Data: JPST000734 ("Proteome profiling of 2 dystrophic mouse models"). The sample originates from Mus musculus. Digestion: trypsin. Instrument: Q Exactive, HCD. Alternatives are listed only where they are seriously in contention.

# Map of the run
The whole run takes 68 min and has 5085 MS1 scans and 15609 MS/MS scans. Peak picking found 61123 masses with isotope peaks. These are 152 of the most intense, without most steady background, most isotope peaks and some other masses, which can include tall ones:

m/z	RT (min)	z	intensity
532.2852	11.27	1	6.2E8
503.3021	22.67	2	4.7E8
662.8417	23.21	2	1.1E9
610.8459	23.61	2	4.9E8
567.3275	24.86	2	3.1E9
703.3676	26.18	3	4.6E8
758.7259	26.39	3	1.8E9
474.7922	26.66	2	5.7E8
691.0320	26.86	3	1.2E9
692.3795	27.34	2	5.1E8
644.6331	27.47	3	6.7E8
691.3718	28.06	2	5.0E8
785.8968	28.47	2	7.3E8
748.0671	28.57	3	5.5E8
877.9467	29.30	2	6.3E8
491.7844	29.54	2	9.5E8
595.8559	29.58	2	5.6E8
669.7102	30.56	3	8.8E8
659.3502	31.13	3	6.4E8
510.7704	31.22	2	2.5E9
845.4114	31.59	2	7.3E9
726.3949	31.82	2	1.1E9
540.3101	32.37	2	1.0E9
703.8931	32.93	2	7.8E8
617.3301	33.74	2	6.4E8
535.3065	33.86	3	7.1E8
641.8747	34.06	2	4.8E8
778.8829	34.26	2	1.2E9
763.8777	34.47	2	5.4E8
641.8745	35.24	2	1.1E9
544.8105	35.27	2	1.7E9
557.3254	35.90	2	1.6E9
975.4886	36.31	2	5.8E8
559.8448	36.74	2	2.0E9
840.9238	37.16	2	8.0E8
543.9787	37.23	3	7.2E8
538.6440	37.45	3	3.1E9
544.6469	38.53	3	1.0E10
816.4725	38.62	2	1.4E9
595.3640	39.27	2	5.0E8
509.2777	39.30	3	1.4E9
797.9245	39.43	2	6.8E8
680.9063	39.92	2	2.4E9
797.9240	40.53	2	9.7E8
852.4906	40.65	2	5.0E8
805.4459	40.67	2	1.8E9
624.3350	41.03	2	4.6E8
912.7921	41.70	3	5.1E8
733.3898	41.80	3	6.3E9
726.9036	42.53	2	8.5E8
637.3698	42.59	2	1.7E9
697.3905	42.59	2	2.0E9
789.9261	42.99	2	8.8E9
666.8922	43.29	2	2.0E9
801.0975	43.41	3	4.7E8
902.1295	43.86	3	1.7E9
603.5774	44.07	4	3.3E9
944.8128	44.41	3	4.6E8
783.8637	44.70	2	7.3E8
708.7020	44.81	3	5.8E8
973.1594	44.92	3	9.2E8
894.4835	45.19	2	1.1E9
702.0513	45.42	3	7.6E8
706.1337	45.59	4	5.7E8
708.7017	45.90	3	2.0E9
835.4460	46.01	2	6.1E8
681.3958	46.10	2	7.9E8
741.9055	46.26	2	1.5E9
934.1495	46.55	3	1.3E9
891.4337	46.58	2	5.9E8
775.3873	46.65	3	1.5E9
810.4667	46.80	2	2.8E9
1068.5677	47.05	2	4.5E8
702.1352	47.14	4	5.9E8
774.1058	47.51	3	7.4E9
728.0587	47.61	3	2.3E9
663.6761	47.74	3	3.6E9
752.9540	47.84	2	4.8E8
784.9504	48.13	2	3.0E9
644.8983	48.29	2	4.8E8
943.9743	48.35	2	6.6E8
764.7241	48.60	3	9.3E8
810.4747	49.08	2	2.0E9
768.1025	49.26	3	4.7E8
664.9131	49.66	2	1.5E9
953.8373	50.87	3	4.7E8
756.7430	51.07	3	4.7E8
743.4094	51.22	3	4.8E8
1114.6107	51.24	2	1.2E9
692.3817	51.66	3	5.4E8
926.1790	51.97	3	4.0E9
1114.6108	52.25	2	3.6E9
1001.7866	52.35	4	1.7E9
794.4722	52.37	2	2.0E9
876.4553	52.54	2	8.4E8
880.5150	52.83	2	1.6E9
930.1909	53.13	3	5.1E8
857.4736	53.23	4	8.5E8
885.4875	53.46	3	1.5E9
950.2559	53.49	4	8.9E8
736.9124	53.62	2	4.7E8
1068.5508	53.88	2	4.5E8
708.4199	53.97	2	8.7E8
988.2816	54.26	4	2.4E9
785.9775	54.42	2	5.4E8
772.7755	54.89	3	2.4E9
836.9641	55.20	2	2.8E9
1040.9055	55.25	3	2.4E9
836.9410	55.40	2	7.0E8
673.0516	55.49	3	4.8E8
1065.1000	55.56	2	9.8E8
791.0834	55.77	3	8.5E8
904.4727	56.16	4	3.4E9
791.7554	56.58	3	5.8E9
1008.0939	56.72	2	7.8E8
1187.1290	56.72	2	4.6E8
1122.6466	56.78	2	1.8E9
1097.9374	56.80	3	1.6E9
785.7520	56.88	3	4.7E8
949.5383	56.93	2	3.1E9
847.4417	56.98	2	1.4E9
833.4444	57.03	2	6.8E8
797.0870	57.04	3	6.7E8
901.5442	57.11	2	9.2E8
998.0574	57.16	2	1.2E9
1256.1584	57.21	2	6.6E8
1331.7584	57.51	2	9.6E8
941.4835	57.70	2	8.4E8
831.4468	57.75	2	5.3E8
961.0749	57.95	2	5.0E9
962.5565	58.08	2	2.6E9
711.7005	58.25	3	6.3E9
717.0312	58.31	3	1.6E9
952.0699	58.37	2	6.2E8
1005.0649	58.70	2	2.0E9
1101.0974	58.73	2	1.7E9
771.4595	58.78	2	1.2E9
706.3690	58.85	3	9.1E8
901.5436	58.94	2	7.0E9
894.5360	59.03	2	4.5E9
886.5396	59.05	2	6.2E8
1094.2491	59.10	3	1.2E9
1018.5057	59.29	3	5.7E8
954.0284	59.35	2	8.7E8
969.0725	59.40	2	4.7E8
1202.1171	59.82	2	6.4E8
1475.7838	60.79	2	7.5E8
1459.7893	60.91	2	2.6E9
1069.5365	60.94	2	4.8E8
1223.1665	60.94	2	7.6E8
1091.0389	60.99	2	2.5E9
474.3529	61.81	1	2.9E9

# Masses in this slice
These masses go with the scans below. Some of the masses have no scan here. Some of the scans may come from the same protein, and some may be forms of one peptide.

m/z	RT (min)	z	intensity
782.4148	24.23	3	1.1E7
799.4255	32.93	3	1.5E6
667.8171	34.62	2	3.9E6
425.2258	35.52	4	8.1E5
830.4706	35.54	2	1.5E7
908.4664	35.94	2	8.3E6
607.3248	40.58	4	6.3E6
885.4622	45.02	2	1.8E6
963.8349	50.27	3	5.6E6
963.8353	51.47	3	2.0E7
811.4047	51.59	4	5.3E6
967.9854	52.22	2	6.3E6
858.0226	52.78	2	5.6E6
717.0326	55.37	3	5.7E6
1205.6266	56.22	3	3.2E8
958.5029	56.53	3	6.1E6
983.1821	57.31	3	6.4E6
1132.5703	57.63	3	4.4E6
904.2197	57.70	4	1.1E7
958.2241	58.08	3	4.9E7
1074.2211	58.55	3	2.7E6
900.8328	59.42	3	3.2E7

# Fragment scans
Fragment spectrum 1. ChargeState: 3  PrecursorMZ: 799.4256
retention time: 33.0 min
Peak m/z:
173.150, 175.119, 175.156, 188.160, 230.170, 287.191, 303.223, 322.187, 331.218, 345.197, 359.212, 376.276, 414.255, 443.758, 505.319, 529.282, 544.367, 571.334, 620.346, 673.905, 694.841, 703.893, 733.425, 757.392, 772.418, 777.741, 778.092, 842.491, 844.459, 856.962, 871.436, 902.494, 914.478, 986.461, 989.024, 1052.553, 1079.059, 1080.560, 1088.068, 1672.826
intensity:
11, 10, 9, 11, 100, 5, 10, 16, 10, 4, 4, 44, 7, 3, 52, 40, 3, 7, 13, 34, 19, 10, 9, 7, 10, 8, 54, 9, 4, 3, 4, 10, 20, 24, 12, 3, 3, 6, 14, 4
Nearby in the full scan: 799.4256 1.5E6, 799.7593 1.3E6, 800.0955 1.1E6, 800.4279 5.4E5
Assignment: (+229.16)-TM(+15.99)DVENDK(+229.16)QQLDEK(+229.16)
Confidence: very high, 99%
Peak labels: 230.170: tag ion; 778.092: prec-CH4SO³⁺; 505.319: y2; 376.276: y1; 529.282: b3-CH4SO; 673.905: y7²⁺; 986.461: b7-CH4SO; 620.346: y3; 303.223: a1; 902.494: y11²⁺; 331.218: b1; 733.425: y4; 757.392: b5-CH4SO; 414.255: b2-CH4SO; 844.459: y5-NH3; 871.436: b6-CH4SO

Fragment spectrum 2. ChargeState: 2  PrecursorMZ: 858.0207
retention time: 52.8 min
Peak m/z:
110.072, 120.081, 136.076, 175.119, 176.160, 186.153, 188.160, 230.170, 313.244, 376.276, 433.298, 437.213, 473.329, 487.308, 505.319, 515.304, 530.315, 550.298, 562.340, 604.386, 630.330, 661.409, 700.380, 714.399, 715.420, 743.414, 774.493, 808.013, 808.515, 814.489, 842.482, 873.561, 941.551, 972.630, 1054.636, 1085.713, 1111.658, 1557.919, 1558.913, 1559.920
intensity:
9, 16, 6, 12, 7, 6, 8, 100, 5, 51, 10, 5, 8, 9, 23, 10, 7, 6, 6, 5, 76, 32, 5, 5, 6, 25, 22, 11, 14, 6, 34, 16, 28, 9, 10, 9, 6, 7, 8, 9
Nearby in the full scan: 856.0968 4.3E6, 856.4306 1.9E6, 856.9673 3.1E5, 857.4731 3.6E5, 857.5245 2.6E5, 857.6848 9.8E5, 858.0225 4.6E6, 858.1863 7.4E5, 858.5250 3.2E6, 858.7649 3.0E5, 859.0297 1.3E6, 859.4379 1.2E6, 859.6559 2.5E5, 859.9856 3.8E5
Assignment: (+229.16)-GK(+100.02)DIVVLGVEK(+229.16)
Confidence: high, 90%
Peak labels: 230.170: tag ion; 630.330: b3; 376.276: y1; 842.482: b5; 661.409: y4; 941.551: b6; 743.414: b4; 505.319: y2; 774.493: y5; 873.561: y6; 515.304: b2; 1054.636: b7; 972.630: y7; 1085.713: y8; 487.308: a2; 1111.658: b8; 814.489: a5; 715.420: a4; 604.386: y3

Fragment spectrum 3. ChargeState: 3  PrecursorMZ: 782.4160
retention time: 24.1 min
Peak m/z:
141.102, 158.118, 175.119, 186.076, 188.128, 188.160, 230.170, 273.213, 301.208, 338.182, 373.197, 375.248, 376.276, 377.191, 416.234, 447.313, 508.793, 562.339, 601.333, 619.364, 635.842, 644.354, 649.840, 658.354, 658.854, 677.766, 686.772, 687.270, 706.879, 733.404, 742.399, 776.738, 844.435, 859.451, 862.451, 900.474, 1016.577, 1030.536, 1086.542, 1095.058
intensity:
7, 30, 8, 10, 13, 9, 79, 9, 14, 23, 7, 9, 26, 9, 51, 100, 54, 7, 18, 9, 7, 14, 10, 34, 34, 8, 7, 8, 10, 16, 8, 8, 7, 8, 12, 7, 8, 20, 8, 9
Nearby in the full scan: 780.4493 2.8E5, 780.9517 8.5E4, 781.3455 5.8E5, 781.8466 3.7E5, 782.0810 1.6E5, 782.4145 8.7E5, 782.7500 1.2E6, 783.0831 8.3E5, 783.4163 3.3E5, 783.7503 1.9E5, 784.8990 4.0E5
Assignment: (+229.16)-ADAGK(+229.16)DANNPAENGDAK(+229.16)
Confidence: very high, 99%
Peak labels: 447.313: y2; 230.170: tag ion; 508.793: b6²⁺; 416.234: b2; 658.854: b9²⁺ 13C; 658.354: b9²⁺; 376.276: y1; 1030.536: y8; 601.333: b8²⁺; 733.404: y5; 301.208: b1; 862.451: y6; 649.840: b9-NH3²⁺; 706.879: b10²⁺; 619.364: y4; 273.213: a1; 776.738: prec-NH3³⁺; 742.399: b11²⁺; 1016.577: b6; 562.339: y3; 844.435: y6-H2O

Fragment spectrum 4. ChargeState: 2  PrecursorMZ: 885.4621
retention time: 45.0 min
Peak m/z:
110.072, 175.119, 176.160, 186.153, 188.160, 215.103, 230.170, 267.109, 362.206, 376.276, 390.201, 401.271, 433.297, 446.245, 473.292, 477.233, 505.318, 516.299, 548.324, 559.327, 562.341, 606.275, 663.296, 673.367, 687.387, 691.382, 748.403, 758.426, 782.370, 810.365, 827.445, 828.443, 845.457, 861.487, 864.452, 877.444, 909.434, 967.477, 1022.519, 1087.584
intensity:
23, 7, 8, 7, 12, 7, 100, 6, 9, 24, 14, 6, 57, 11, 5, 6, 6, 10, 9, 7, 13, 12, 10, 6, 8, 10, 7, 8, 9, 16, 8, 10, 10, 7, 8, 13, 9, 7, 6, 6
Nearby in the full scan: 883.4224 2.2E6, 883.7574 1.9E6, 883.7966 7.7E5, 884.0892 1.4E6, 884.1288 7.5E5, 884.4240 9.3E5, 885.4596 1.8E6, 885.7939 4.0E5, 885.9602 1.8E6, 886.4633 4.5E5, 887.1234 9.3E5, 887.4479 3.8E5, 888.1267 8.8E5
Assignment: (+229.16)-C(+57.02)SEGFVLAEDGK(+229.16)
Confidence: very high, 99%
Peak labels: 230.170: tag ion; 433.297: y2; 376.276: y1; 810.365: b5; 390.201: b1; 606.275: b3; 663.296: b4; 362.206: a1; 909.434: b6; 548.324: y3; 782.370: a5; 861.487: y6; 748.403: y5; 1022.519: b7; 477.233: b2

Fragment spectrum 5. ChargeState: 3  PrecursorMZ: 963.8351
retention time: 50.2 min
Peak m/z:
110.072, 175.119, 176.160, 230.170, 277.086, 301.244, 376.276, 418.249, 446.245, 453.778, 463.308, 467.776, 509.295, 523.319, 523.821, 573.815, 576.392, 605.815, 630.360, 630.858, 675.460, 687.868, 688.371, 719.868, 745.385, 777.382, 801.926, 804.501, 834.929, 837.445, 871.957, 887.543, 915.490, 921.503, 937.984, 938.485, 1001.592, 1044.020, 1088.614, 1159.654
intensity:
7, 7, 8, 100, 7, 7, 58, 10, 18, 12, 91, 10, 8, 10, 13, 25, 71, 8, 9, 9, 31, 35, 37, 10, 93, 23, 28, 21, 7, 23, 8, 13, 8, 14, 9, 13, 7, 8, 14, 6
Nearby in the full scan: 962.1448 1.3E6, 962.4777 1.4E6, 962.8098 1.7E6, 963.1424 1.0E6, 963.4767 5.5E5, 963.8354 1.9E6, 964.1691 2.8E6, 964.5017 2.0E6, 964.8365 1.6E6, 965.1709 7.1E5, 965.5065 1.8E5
Assignment: (+229.16)-SEMK(+229.16)M(+15.99)EIDDLASNM(+15.99)EVISK(+229.16)
Confidence: high, 90%
Alternatives: (+229.16)-SEM(+15.99)K(+229.16)MEIDDLASNM(+15.99)EVISK(+229.16), very low, 5%
Localization is not certain.
Peak labels (best match): 230.170: tag ion; 463.308: y2; 576.392: y3; 376.276: y1; 675.460: y4; 777.382: b9²⁺; 804.501: y5; 446.245: b2; 1088.614: y8-CH4SO; 887.543: y6-CH4SO; 719.868: b8²⁺; 467.776: b4²⁺; 418.249: a2; 605.815: b6²⁺; 1159.654: y9-CH4SO

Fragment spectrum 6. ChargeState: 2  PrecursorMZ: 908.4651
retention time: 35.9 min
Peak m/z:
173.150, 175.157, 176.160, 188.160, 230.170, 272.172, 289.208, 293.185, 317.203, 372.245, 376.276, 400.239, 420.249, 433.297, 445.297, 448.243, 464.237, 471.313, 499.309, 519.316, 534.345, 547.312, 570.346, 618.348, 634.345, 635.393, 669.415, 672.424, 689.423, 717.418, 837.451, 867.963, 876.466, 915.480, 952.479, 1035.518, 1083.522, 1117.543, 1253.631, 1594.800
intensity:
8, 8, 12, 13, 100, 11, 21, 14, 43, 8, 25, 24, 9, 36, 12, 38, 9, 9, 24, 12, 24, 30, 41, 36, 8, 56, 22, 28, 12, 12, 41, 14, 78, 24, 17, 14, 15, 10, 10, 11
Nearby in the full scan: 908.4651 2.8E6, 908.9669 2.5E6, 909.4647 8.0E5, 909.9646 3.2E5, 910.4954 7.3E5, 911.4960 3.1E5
Assignment: (+229.16)-SMVAVM(+15.99)DSDTTGK(+229.16)
Confidence: very high, 99%
Peak labels: 230.170: tag ion; 876.466: prec-CH4SO²⁺; 635.393: y4; 317.203: b1; 837.451: y6; 448.243: b2; 618.348: b4; 433.297: y2; 547.312: b3; 376.276: y1; 915.480: b7-CH4SO; 534.345: y3; 289.208: a1; 952.479: y7; 1035.518: y8-CH4SO; 519.316: a3; 689.423: a5; 717.418: b5; 1117.543: b9-CH4SO; 420.249: a2

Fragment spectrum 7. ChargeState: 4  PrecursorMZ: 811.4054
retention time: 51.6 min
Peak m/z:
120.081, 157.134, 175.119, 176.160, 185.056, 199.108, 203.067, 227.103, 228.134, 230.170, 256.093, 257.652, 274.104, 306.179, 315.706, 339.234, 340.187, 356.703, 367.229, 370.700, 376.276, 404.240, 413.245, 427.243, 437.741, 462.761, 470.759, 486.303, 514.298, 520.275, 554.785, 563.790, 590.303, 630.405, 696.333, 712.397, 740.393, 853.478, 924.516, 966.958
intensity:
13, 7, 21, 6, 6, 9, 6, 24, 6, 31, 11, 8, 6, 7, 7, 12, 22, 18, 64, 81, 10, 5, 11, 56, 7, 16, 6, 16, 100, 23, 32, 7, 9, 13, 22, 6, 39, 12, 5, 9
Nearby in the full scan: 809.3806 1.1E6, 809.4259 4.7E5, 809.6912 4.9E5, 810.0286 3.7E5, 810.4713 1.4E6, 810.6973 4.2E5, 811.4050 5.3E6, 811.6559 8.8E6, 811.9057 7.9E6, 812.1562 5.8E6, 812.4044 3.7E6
Assignment: (+229.16)-HFPELADSAINAQLDLC(+57.02)EDEDVSIRR
Confidence: very high, 99%
Peak labels: 514.298: b2; 370.700: b4²⁺; 367.229: b1; 427.243: b5²⁺; 740.393: b4; 554.785: b8-H2O²⁺; 230.170: tag ion; 227.103: PE internal; 520.275: b7²⁺; 340.187: PEL internal; 696.333: y11²⁺; 175.119: y1; 486.303: a2; 462.761: b6²⁺; 630.405: y5; 120.081: Imm-F; 853.478: b5; 339.234: a1; 256.093: ADS-H2O internal; 590.303: b9-H2O²⁺; 966.958: y16²⁺; 199.108: PE-CO internal; 257.652: b2²⁺; 563.790: b8²⁺; 437.741: y7²⁺; 306.179: b3²⁺; 315.706: y5²⁺; 712.397: a4; 274.104: ADS internal; 203.067: DS internal; 228.134: IN internal; 185.056: DS-H2O internal; 924.516: b6

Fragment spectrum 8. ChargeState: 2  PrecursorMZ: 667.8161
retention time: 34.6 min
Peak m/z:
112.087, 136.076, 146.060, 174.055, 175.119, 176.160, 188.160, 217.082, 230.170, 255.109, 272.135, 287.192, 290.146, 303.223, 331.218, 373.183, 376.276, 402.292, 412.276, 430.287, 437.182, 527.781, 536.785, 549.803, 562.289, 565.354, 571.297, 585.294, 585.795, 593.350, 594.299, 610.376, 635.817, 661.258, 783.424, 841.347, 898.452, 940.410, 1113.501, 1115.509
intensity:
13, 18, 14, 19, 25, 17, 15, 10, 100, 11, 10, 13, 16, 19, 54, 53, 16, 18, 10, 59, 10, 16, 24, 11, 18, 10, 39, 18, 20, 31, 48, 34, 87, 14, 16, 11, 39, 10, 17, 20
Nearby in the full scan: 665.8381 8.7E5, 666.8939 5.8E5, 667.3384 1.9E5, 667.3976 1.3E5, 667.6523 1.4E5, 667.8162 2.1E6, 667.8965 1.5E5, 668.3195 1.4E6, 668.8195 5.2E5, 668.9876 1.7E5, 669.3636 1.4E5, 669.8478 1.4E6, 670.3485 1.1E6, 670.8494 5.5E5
Assignment: (+229.16)-TVYW(+3.99)DRDM(+15.99)
Confidence: high, 90%
Peak labels: 230.170: tag ion; 635.817: prec-CH4SO²⁺; 430.287: b2; 331.218: b1; 373.183: y3-CH4SO; 898.452: b5; 593.350: b3; 585.795: b7²⁺ 13C; 303.223: a1; 136.076: Imm-Y; 585.294: b7²⁺; 402.292: a2; 527.781: b6²⁺; 783.424: b4; 112.087: Imm-R-NH3; 841.347: y6-CH4SO; 437.182: y3; 217.082: y2-CH4SO; 412.276: b2-H2O; 565.354: a3; 940.410: y7-CH4SO

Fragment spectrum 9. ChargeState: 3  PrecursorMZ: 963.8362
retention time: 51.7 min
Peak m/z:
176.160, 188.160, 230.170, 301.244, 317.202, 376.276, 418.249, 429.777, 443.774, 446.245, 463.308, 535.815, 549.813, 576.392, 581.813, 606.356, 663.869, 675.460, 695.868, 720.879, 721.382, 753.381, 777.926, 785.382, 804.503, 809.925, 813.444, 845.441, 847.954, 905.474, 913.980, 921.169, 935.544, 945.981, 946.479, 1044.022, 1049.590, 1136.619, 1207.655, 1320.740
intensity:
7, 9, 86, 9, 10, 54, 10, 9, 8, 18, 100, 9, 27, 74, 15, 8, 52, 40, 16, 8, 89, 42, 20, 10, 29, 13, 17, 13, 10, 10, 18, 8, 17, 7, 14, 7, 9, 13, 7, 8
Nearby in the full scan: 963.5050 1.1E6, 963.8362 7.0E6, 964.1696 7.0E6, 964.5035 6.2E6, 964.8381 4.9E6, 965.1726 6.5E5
The same precursor as scan 5, but 2 min later. A modification may sit on another residue here, which would move the fragments between the two sites. Recurring here: that scan's b2, y1, y2, y3, y4 and y5.
Assignment: (+229.16)-SEM(+15.99)K(+229.16)M(+15.99)EIDDLASNMEVISK(+229.16)
Confidence: very high, 99%
Peak labels: 463.308: y2; 230.170: tag ion; 576.392: y3; 376.276: y1; 675.460: y4; 804.503: y5; 446.245: b2; 935.544: y6; 1136.619: y8; 418.249: a2; 785.382: b9²⁺; 317.202: b1; 1049.590: y7; 1320.740: y10; 1207.655: y9

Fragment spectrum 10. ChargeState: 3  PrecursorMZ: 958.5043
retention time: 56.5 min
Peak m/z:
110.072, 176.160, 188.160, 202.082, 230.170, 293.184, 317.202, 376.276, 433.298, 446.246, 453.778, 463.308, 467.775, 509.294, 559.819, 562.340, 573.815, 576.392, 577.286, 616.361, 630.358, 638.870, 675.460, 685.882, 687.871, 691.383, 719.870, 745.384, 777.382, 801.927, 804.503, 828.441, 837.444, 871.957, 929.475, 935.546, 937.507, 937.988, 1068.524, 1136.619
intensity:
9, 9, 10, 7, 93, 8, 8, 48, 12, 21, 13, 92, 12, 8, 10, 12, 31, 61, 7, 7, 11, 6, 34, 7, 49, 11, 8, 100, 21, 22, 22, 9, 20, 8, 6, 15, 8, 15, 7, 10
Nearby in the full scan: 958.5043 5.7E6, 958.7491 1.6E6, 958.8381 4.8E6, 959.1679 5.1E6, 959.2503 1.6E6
Compared with scan 5, the neutral mass is about 15.99 Da lighter. The peaks in common include scan 5's b4²⁺, b8²⁺, b9²⁺, y1, y2, y3, y4 and y5.
Assignment: (+229.16)-SEMK(+229.16)M(+15.99)EIDDLASNMEVISK(+229.16)
Confidence: very high, 99%
Peak labels: 230.170: tag ion; 463.308: y2; 576.392: y3; 376.276: y1; 675.460: y4; 804.503: y5; 777.382: b9²⁺; 446.246: b2; 935.546: y6; 467.775: b4²⁺; 1136.619: y8; 317.202: b1; 719.870: b8²⁺; 577.286: b3; 202.082: SN internal

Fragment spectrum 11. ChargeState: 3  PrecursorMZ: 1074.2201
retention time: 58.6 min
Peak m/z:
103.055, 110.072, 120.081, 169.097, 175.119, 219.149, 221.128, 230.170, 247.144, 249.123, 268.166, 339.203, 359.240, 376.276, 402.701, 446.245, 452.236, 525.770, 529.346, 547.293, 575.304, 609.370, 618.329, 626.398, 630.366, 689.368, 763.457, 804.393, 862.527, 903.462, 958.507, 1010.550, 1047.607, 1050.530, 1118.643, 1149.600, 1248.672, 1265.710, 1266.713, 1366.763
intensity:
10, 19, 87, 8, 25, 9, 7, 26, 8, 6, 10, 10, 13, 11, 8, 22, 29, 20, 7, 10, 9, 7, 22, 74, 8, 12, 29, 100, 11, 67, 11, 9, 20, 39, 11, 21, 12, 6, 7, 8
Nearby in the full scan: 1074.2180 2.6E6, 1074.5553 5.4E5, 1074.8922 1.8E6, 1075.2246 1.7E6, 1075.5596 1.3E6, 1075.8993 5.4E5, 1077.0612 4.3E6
Assignment: (+229.16)-TDTAADVFVVFTDNETFAGQVHPAVALR
Confidence: very high, 99%
Peak labels: 804.393: b6; 120.081: Imm-F; 626.398: y6; 903.462: b7; 1050.530: b8; 763.457: y7; 230.170: tag ion; 175.119: y1; 618.329: b4; 446.245: b2; 1149.600: b9; 1047.607: y10; 110.072: Imm-H; 359.240: y3; 1248.672: b10; 689.368: b5; 1118.643: y11; 862.527: y8; 268.166: PAV internal; 339.203: PAVA internal; 547.293: b3; 219.149: VF-CO internal; 169.097: PA internal; 247.144: VF internal; 1366.763: y13; 529.346: y5; 1266.713: y12 13C; 609.370: y6-NH3; 221.128: FT-CO internal; 249.123: FT internal; 1265.710: y12

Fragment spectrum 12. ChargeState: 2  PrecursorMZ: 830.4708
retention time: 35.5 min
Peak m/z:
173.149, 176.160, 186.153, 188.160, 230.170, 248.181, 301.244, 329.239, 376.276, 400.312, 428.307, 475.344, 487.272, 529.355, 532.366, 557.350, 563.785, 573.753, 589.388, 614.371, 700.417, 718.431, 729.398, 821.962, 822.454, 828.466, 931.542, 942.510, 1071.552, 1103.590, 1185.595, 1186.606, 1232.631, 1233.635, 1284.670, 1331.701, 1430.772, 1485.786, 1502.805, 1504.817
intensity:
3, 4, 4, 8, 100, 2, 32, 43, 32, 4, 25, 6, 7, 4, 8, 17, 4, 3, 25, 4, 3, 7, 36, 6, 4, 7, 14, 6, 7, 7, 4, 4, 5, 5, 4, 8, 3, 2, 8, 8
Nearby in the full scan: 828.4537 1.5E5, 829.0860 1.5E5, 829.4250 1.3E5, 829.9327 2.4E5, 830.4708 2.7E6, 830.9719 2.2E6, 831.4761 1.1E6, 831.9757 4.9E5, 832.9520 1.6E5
Assignment: (+229.16)-VVEGDVNEGGVK(+229.16)
Confidence: very high, 99%
Peak labels: 230.170: tag ion; 329.239: b1; 729.398: b5; 376.276: y1; 301.244: a1; 589.388: y4; 428.307: b2; 557.350: b3; 931.542: y7; 1331.701: y11; 532.366: y3; 1103.590: y9; 718.431: y5; 1071.552: b8; 828.466: b6; 942.510: b7; 821.962: prec-NH3²⁺; 475.344: y2; 1233.635: y10 13C; 1232.631: y10; 529.355: a3; 400.312: a2; 1186.606: b10 13C; 614.371: b4; 1185.595: b10; 1284.670: b11; 700.417: y5-H2O

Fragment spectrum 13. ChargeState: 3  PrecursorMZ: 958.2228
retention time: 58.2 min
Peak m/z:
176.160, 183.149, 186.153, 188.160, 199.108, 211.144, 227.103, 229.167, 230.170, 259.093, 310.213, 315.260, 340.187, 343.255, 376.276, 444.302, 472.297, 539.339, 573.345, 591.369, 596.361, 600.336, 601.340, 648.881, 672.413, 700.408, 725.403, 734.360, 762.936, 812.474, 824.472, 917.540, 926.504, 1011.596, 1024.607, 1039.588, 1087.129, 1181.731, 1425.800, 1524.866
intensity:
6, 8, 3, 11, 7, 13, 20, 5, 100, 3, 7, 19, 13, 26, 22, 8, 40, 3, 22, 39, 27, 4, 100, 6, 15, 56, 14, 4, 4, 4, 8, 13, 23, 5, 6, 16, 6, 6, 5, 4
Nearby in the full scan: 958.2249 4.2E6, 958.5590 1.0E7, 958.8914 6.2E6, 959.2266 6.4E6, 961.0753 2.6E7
Assignment: (+229.16)-IEEVPELPLVVEDK(+229.16)VEGYK(+229.16)
Confidence: very high, 99%
Peak labels: 230.170: tag ion; 601.340: b3; 700.408: b4; 472.297: b2; 591.369: y6²⁺; 596.361: y3; 343.255: b1; 926.504: b6; 376.276: y1; 573.345: a3; 227.103: PE internal; 315.260: a1; 1039.588: b7; 672.413: a4; 725.403: y4; 211.144: LP internal; 917.540: y12²⁺; 340.187: PEL internal; 183.149: LP-CO internal; 824.472: y5; 444.302: a2; 310.213: PLV internal; 199.108: PE-CO internal; 1087.129: y15²⁺; 648.881: y7²⁺; 1181.731: y6; 1425.800: y8; 1011.596: a7; 1524.866: y9; 762.936: y9²⁺; 812.474: y10²⁺; 539.339: y2; 259.093: EE internal

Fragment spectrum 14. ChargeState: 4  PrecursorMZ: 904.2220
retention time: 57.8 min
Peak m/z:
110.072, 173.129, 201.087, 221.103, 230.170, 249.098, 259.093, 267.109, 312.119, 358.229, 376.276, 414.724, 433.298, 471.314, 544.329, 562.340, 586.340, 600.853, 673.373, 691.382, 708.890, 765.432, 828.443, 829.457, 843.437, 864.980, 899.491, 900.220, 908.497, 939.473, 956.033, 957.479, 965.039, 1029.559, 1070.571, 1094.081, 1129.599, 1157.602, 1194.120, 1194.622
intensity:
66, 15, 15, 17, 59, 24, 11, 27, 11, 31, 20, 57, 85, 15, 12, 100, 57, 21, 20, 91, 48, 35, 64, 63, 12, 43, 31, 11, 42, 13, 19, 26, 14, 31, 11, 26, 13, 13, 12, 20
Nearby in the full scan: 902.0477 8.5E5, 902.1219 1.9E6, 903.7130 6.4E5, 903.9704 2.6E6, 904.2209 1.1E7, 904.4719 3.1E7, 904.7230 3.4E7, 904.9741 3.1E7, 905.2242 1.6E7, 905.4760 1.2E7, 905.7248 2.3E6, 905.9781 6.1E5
Assignment: (+229.16)-QIEQ(+0.98)EK(+229.16)SELQAALEEAEASLEHEEGK(+229.16)
Confidence: low, 40%
Alternatives: (+229.16)-QIEQEK(+229.16)SELQ(+0.98)AALEEAEASLEHEEGK(+229.16), very low, 35%; (+229.16)-QIEQEK(+229.16)SELQAALEEAEASLEHEEGK(+229.16) isolated at M+1, very low, 10%
Peak labels (best match): 562.340: y3; 691.382: y4; 433.298: y2; 110.072: Imm-H; 828.443: y5; 230.170: tag ion; 414.724: y5²⁺; 899.491: b12-NH3²⁺; 358.229: b1; 267.109: EH internal; 957.479: y6; 249.098: EH-H2O internal; 673.373: y4-H2O; 376.276: y1; 956.033: b13-NH3²⁺; 201.087: EA internal; 471.314: b2; 1157.602: y8; 939.473: y6-H2O; 544.329: y3-H2O; 259.093: EQ(+0.98) internal; 1070.571: y7

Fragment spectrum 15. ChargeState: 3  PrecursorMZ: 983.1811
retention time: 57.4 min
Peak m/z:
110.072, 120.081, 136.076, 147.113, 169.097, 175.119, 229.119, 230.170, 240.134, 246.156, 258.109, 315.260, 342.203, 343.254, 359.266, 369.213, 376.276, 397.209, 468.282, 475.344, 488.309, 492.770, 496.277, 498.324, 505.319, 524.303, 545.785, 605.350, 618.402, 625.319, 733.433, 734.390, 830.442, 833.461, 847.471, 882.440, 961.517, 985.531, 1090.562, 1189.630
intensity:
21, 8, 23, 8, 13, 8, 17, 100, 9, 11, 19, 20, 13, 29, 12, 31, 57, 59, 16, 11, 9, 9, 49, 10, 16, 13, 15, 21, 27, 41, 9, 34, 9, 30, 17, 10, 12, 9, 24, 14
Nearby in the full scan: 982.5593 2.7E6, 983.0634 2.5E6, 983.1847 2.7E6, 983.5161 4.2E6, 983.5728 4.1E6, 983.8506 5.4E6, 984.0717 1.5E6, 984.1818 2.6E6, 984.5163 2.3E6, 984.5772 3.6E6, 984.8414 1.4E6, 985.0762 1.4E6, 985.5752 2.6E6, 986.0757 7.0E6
Assignment: (+229.16)-LFDEVQEVIYC(+57.02)PAAVHNDLEK(+229.16)
Confidence: very high, 99%
Peak labels: 230.170: tag ion; 376.276: y1; 734.390: b4; 833.461: b5; 343.254: b1; 618.402: y3; 1090.562: b7; 136.076: Imm-Y; 110.072: Imm-H; 605.350: b3; 315.260: a1; 258.109: QE internal; 229.119: EV internal; 847.471: y5; 505.319: y2; 1189.630: b8; 169.097: PA internal; 342.203: EVI internal; 961.517: b6; 240.134: PAA internal; 733.433: y4; 492.770: y6²⁺; 830.442: y5-NH3; 120.081: Imm-F

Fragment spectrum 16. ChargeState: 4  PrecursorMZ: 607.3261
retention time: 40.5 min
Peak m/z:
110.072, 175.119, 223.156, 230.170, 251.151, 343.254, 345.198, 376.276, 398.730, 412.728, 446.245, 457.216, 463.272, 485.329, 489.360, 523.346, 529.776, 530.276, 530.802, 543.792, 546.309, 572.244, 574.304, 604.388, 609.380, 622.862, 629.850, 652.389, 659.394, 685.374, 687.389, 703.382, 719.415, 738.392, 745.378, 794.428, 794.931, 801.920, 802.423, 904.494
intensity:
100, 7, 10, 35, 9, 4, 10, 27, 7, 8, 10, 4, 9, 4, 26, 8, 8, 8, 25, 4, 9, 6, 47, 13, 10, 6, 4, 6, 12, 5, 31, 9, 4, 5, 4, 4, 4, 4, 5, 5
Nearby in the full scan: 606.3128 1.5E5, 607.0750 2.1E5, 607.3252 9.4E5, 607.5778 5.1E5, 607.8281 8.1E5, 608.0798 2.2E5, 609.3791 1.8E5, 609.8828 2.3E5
Assignment: (+229.16)-DTQLHLDDALRGQ(+0.98)EDLK(+229.16)
Confidence: moderate, 75%
Alternatives: (+229.16)-DTQLHLDDALRGQEDLK(+229.16) isolated at M+1, very low, 5%
The extra dalton could be deamidation or an isotope peak.
Peak labels (best match): 110.072: Imm-H; 574.304: b3; 230.170: tag ion; 687.389: b4; 376.276: y1; 489.360: y2; 604.388: y3; 659.394: a4; 223.156: LH-CO internal; 446.245: b2; 345.198: b1; 251.151: LH internal; 546.309: a3; 412.728: b5²⁺

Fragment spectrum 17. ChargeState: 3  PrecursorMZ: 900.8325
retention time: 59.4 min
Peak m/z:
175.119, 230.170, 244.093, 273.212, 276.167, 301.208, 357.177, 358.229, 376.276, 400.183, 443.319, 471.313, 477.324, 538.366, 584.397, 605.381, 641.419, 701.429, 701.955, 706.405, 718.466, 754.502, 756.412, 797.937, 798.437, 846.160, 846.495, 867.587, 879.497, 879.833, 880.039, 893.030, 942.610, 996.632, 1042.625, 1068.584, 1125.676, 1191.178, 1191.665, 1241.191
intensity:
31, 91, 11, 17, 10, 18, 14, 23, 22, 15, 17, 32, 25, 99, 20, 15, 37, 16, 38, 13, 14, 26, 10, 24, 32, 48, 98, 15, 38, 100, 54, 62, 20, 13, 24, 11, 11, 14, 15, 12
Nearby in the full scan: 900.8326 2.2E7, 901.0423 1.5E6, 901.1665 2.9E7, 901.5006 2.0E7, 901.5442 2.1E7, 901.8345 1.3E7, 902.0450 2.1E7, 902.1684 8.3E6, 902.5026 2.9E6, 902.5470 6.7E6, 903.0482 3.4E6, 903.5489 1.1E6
Assignment: (+229.16)-AGLLGLLEEM(+15.99)RDDK(+100.02)LAQLITR
Confidence: moderate, 65%
Peak labels: 879.833: prec-CH4SO³⁺ 13C; 230.170: tag ion; 879.497: prec-CH4SO³⁺; 641.419: b5; 471.313: b3; 175.119: y1; 754.502: b6; 1042.625: y8; 358.229: b2; 584.397: b4; 301.208: b1; 443.319: a3; 273.212: a1; 701.429: y6; 867.587: b7; 996.632: b8; 1125.676: b9; 276.167: y2

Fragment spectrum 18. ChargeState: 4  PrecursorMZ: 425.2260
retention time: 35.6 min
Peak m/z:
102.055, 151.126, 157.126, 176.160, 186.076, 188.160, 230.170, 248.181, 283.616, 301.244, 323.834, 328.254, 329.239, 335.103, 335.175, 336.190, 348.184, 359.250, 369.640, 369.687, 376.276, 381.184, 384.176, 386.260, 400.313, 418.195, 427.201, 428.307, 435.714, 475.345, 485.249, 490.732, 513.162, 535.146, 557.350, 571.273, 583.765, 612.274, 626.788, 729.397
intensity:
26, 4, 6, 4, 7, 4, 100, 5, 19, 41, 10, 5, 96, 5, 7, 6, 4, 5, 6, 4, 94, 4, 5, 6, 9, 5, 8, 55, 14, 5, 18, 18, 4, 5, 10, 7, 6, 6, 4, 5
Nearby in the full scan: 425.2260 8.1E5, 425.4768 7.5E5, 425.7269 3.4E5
Compared with scan 12, the neutral mass is about 37.95 Da heavier. Shared peaks include scan 12's b1, b2, b3, b5, y1 and y2.
Assignment: (+229.16)-VVEGDVNEGGVK(+229.16), carrying a calcium ion in place of two protons (+37.947 Da) at an undetermined site
Confidence: high, 90%
Peak labels: 230.170: tag ion; 329.239: b1; 376.276: y1; 428.307: b2; 301.244: a1; 102.055: Imm-E; 485.249: y7²⁺; 435.714: y6²⁺; 557.350: b3; 400.313: a2; 427.201: y6-NH3²⁺; 571.273: y9²⁺; 359.250: y1-NH3; 729.397: b5; 475.345: y2; 369.687: y5-H2O²⁺; 626.788: y10-H2O²⁺

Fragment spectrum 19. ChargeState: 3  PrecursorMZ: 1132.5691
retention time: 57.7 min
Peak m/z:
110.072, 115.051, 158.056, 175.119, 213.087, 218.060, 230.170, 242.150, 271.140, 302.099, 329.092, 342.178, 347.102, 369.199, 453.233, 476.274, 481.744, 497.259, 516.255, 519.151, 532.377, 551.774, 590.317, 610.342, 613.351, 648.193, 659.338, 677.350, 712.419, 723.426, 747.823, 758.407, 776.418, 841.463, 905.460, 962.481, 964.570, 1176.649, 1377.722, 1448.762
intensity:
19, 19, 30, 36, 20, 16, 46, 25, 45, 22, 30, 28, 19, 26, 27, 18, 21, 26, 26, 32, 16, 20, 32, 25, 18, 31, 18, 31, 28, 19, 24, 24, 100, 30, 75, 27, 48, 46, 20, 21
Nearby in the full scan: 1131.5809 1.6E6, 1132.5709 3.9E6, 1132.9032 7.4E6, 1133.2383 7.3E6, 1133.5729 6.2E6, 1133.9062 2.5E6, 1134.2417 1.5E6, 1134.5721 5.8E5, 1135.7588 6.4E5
Assignment: (+229.16)-M(+15.99)VNSVEGC(+57.02)ADDALAGLVASNPDLQLLQGHR
Confidence: very high, 99%
Peak labels: 776.418: b5; 905.460: b6; 964.570: y8; 230.170: tag ion; 1176.649: y10; 175.119: y1; 590.317: b3; 677.350: b4; 841.463: b6-CH4SO; 329.092: EGC(+57.02)-H2O internal; 712.419: b5-CH4SO; 962.481: b7; 369.199: y3; 497.259: y4; 242.150: LQ internal; 610.342: y5; 758.407: b5-H2O; 302.099: ADD internal; 1448.762: y13; 213.087: PD internal; 1377.722: y12; 347.102: EGC(+57.02) internal; 110.072: Imm-H; 723.426: y6; 613.351: b4-CH4SO; 476.274: b2; 659.338: b4-H2O; 218.060: GC(+57.02) internal

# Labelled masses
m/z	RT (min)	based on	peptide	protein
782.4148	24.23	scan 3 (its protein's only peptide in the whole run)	(+229.16)-ADAGK(+229.16)DANNPAENGDAK(+229.16)	Hmgn2 (rests on one peptide)
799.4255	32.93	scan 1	(+229.16)-TM(+15.99)DVENDK(+229.16)QQLDEK(+229.16)	Myh1
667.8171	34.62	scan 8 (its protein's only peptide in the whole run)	(+229.16)-TVYW(+3.99)DRDM(+15.99)	B2m (rests on one peptide)
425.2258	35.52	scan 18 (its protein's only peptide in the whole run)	(+229.16)-VVEGDVNEGGVK(+229.16) and a calcium ion in place of two protons (+37.947 Da), position not fixed by the fragments	Reep1 (rests on one peptide)
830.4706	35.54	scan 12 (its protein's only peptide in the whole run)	(+229.16)-VVEGDVNEGGVK(+229.16)	Reep1 (rests on one peptide)
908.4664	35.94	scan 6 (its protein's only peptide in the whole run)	(+229.16)-SMVAVM(+15.99)DSDTTGK(+229.16)	Capns1 (rests on one peptide)
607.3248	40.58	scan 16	(+229.16)-DTQLHLDDALRGQ(+0.98)EDLK(+229.16) (uncertain)	Myh1 (or a close relative), if the peptide is right
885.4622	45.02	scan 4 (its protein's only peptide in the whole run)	(+229.16)-C(+57.02)SEGFVLAEDGK(+229.16)	Matn2 (rests on one peptide)
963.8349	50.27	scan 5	(+229.16)-SEMK(+229.16)M(+15.99)EIDDLASNM(+15.99)EVISK(+229.16) (site uncertain)	Myh1
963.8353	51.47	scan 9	(+229.16)-SEM(+15.99)K(+229.16)M(+15.99)EIDDLASNMEVISK(+229.16)	Myh1
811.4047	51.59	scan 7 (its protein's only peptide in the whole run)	(+229.16)-HFPELADSAINAQLDLC(+57.02)EDEDVSIRR	Api5 (rests on one peptide)
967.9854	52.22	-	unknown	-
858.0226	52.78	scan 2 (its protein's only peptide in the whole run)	(+229.16)-GK(+100.02)DIVVLGVEK(+229.16)	Psma7 (rests on one peptide)
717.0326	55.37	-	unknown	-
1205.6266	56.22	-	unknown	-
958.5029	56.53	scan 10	(+229.16)-SEMK(+229.16)M(+15.99)EIDDLASNMEVISK(+229.16)	Myh1
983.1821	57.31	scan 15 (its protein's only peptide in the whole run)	(+229.16)-LFDEVQEVIYC(+57.02)PAAVHNDLEK(+229.16)	Scrn3 (rests on one peptide)
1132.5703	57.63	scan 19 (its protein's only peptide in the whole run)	(+229.16)-M(+15.99)VNSVEGC(+57.02)ADDALAGLVASNPDLQLLQGHR	Tkfc (rests on one peptide)
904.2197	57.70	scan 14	(+229.16)-QIEQ(+0.98)EK(+229.16)SELQAALEEAEASLEHEEGK(+229.16) (only a guess)	Myh1, if the peptide is right
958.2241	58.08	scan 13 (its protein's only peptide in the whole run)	(+229.16)-IEEVPELPLVVEDK(+229.16)VEGYK(+229.16)	Rpl4 (rests on one peptide)
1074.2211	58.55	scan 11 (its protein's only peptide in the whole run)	(+229.16)-TDTAADVFVVFTDNETFAGQVHPAVALR	RO60 (rests on one peptide)
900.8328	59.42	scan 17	(+229.16)-AGLLGLLEEM(+15.99)RDDK(+100.02)LAQLITR (uncertain)	Myh1 (or a close relative), if the peptide is right

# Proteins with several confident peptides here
- Scans 1, 5, 9 and 10: 2 peptides of Myosin-1 (Myh1, Q5SX40). These scans cover residues 1073-1086 and 1229-1247 of its 1942 residues. Scans 14, 16 and 17 may belong here too.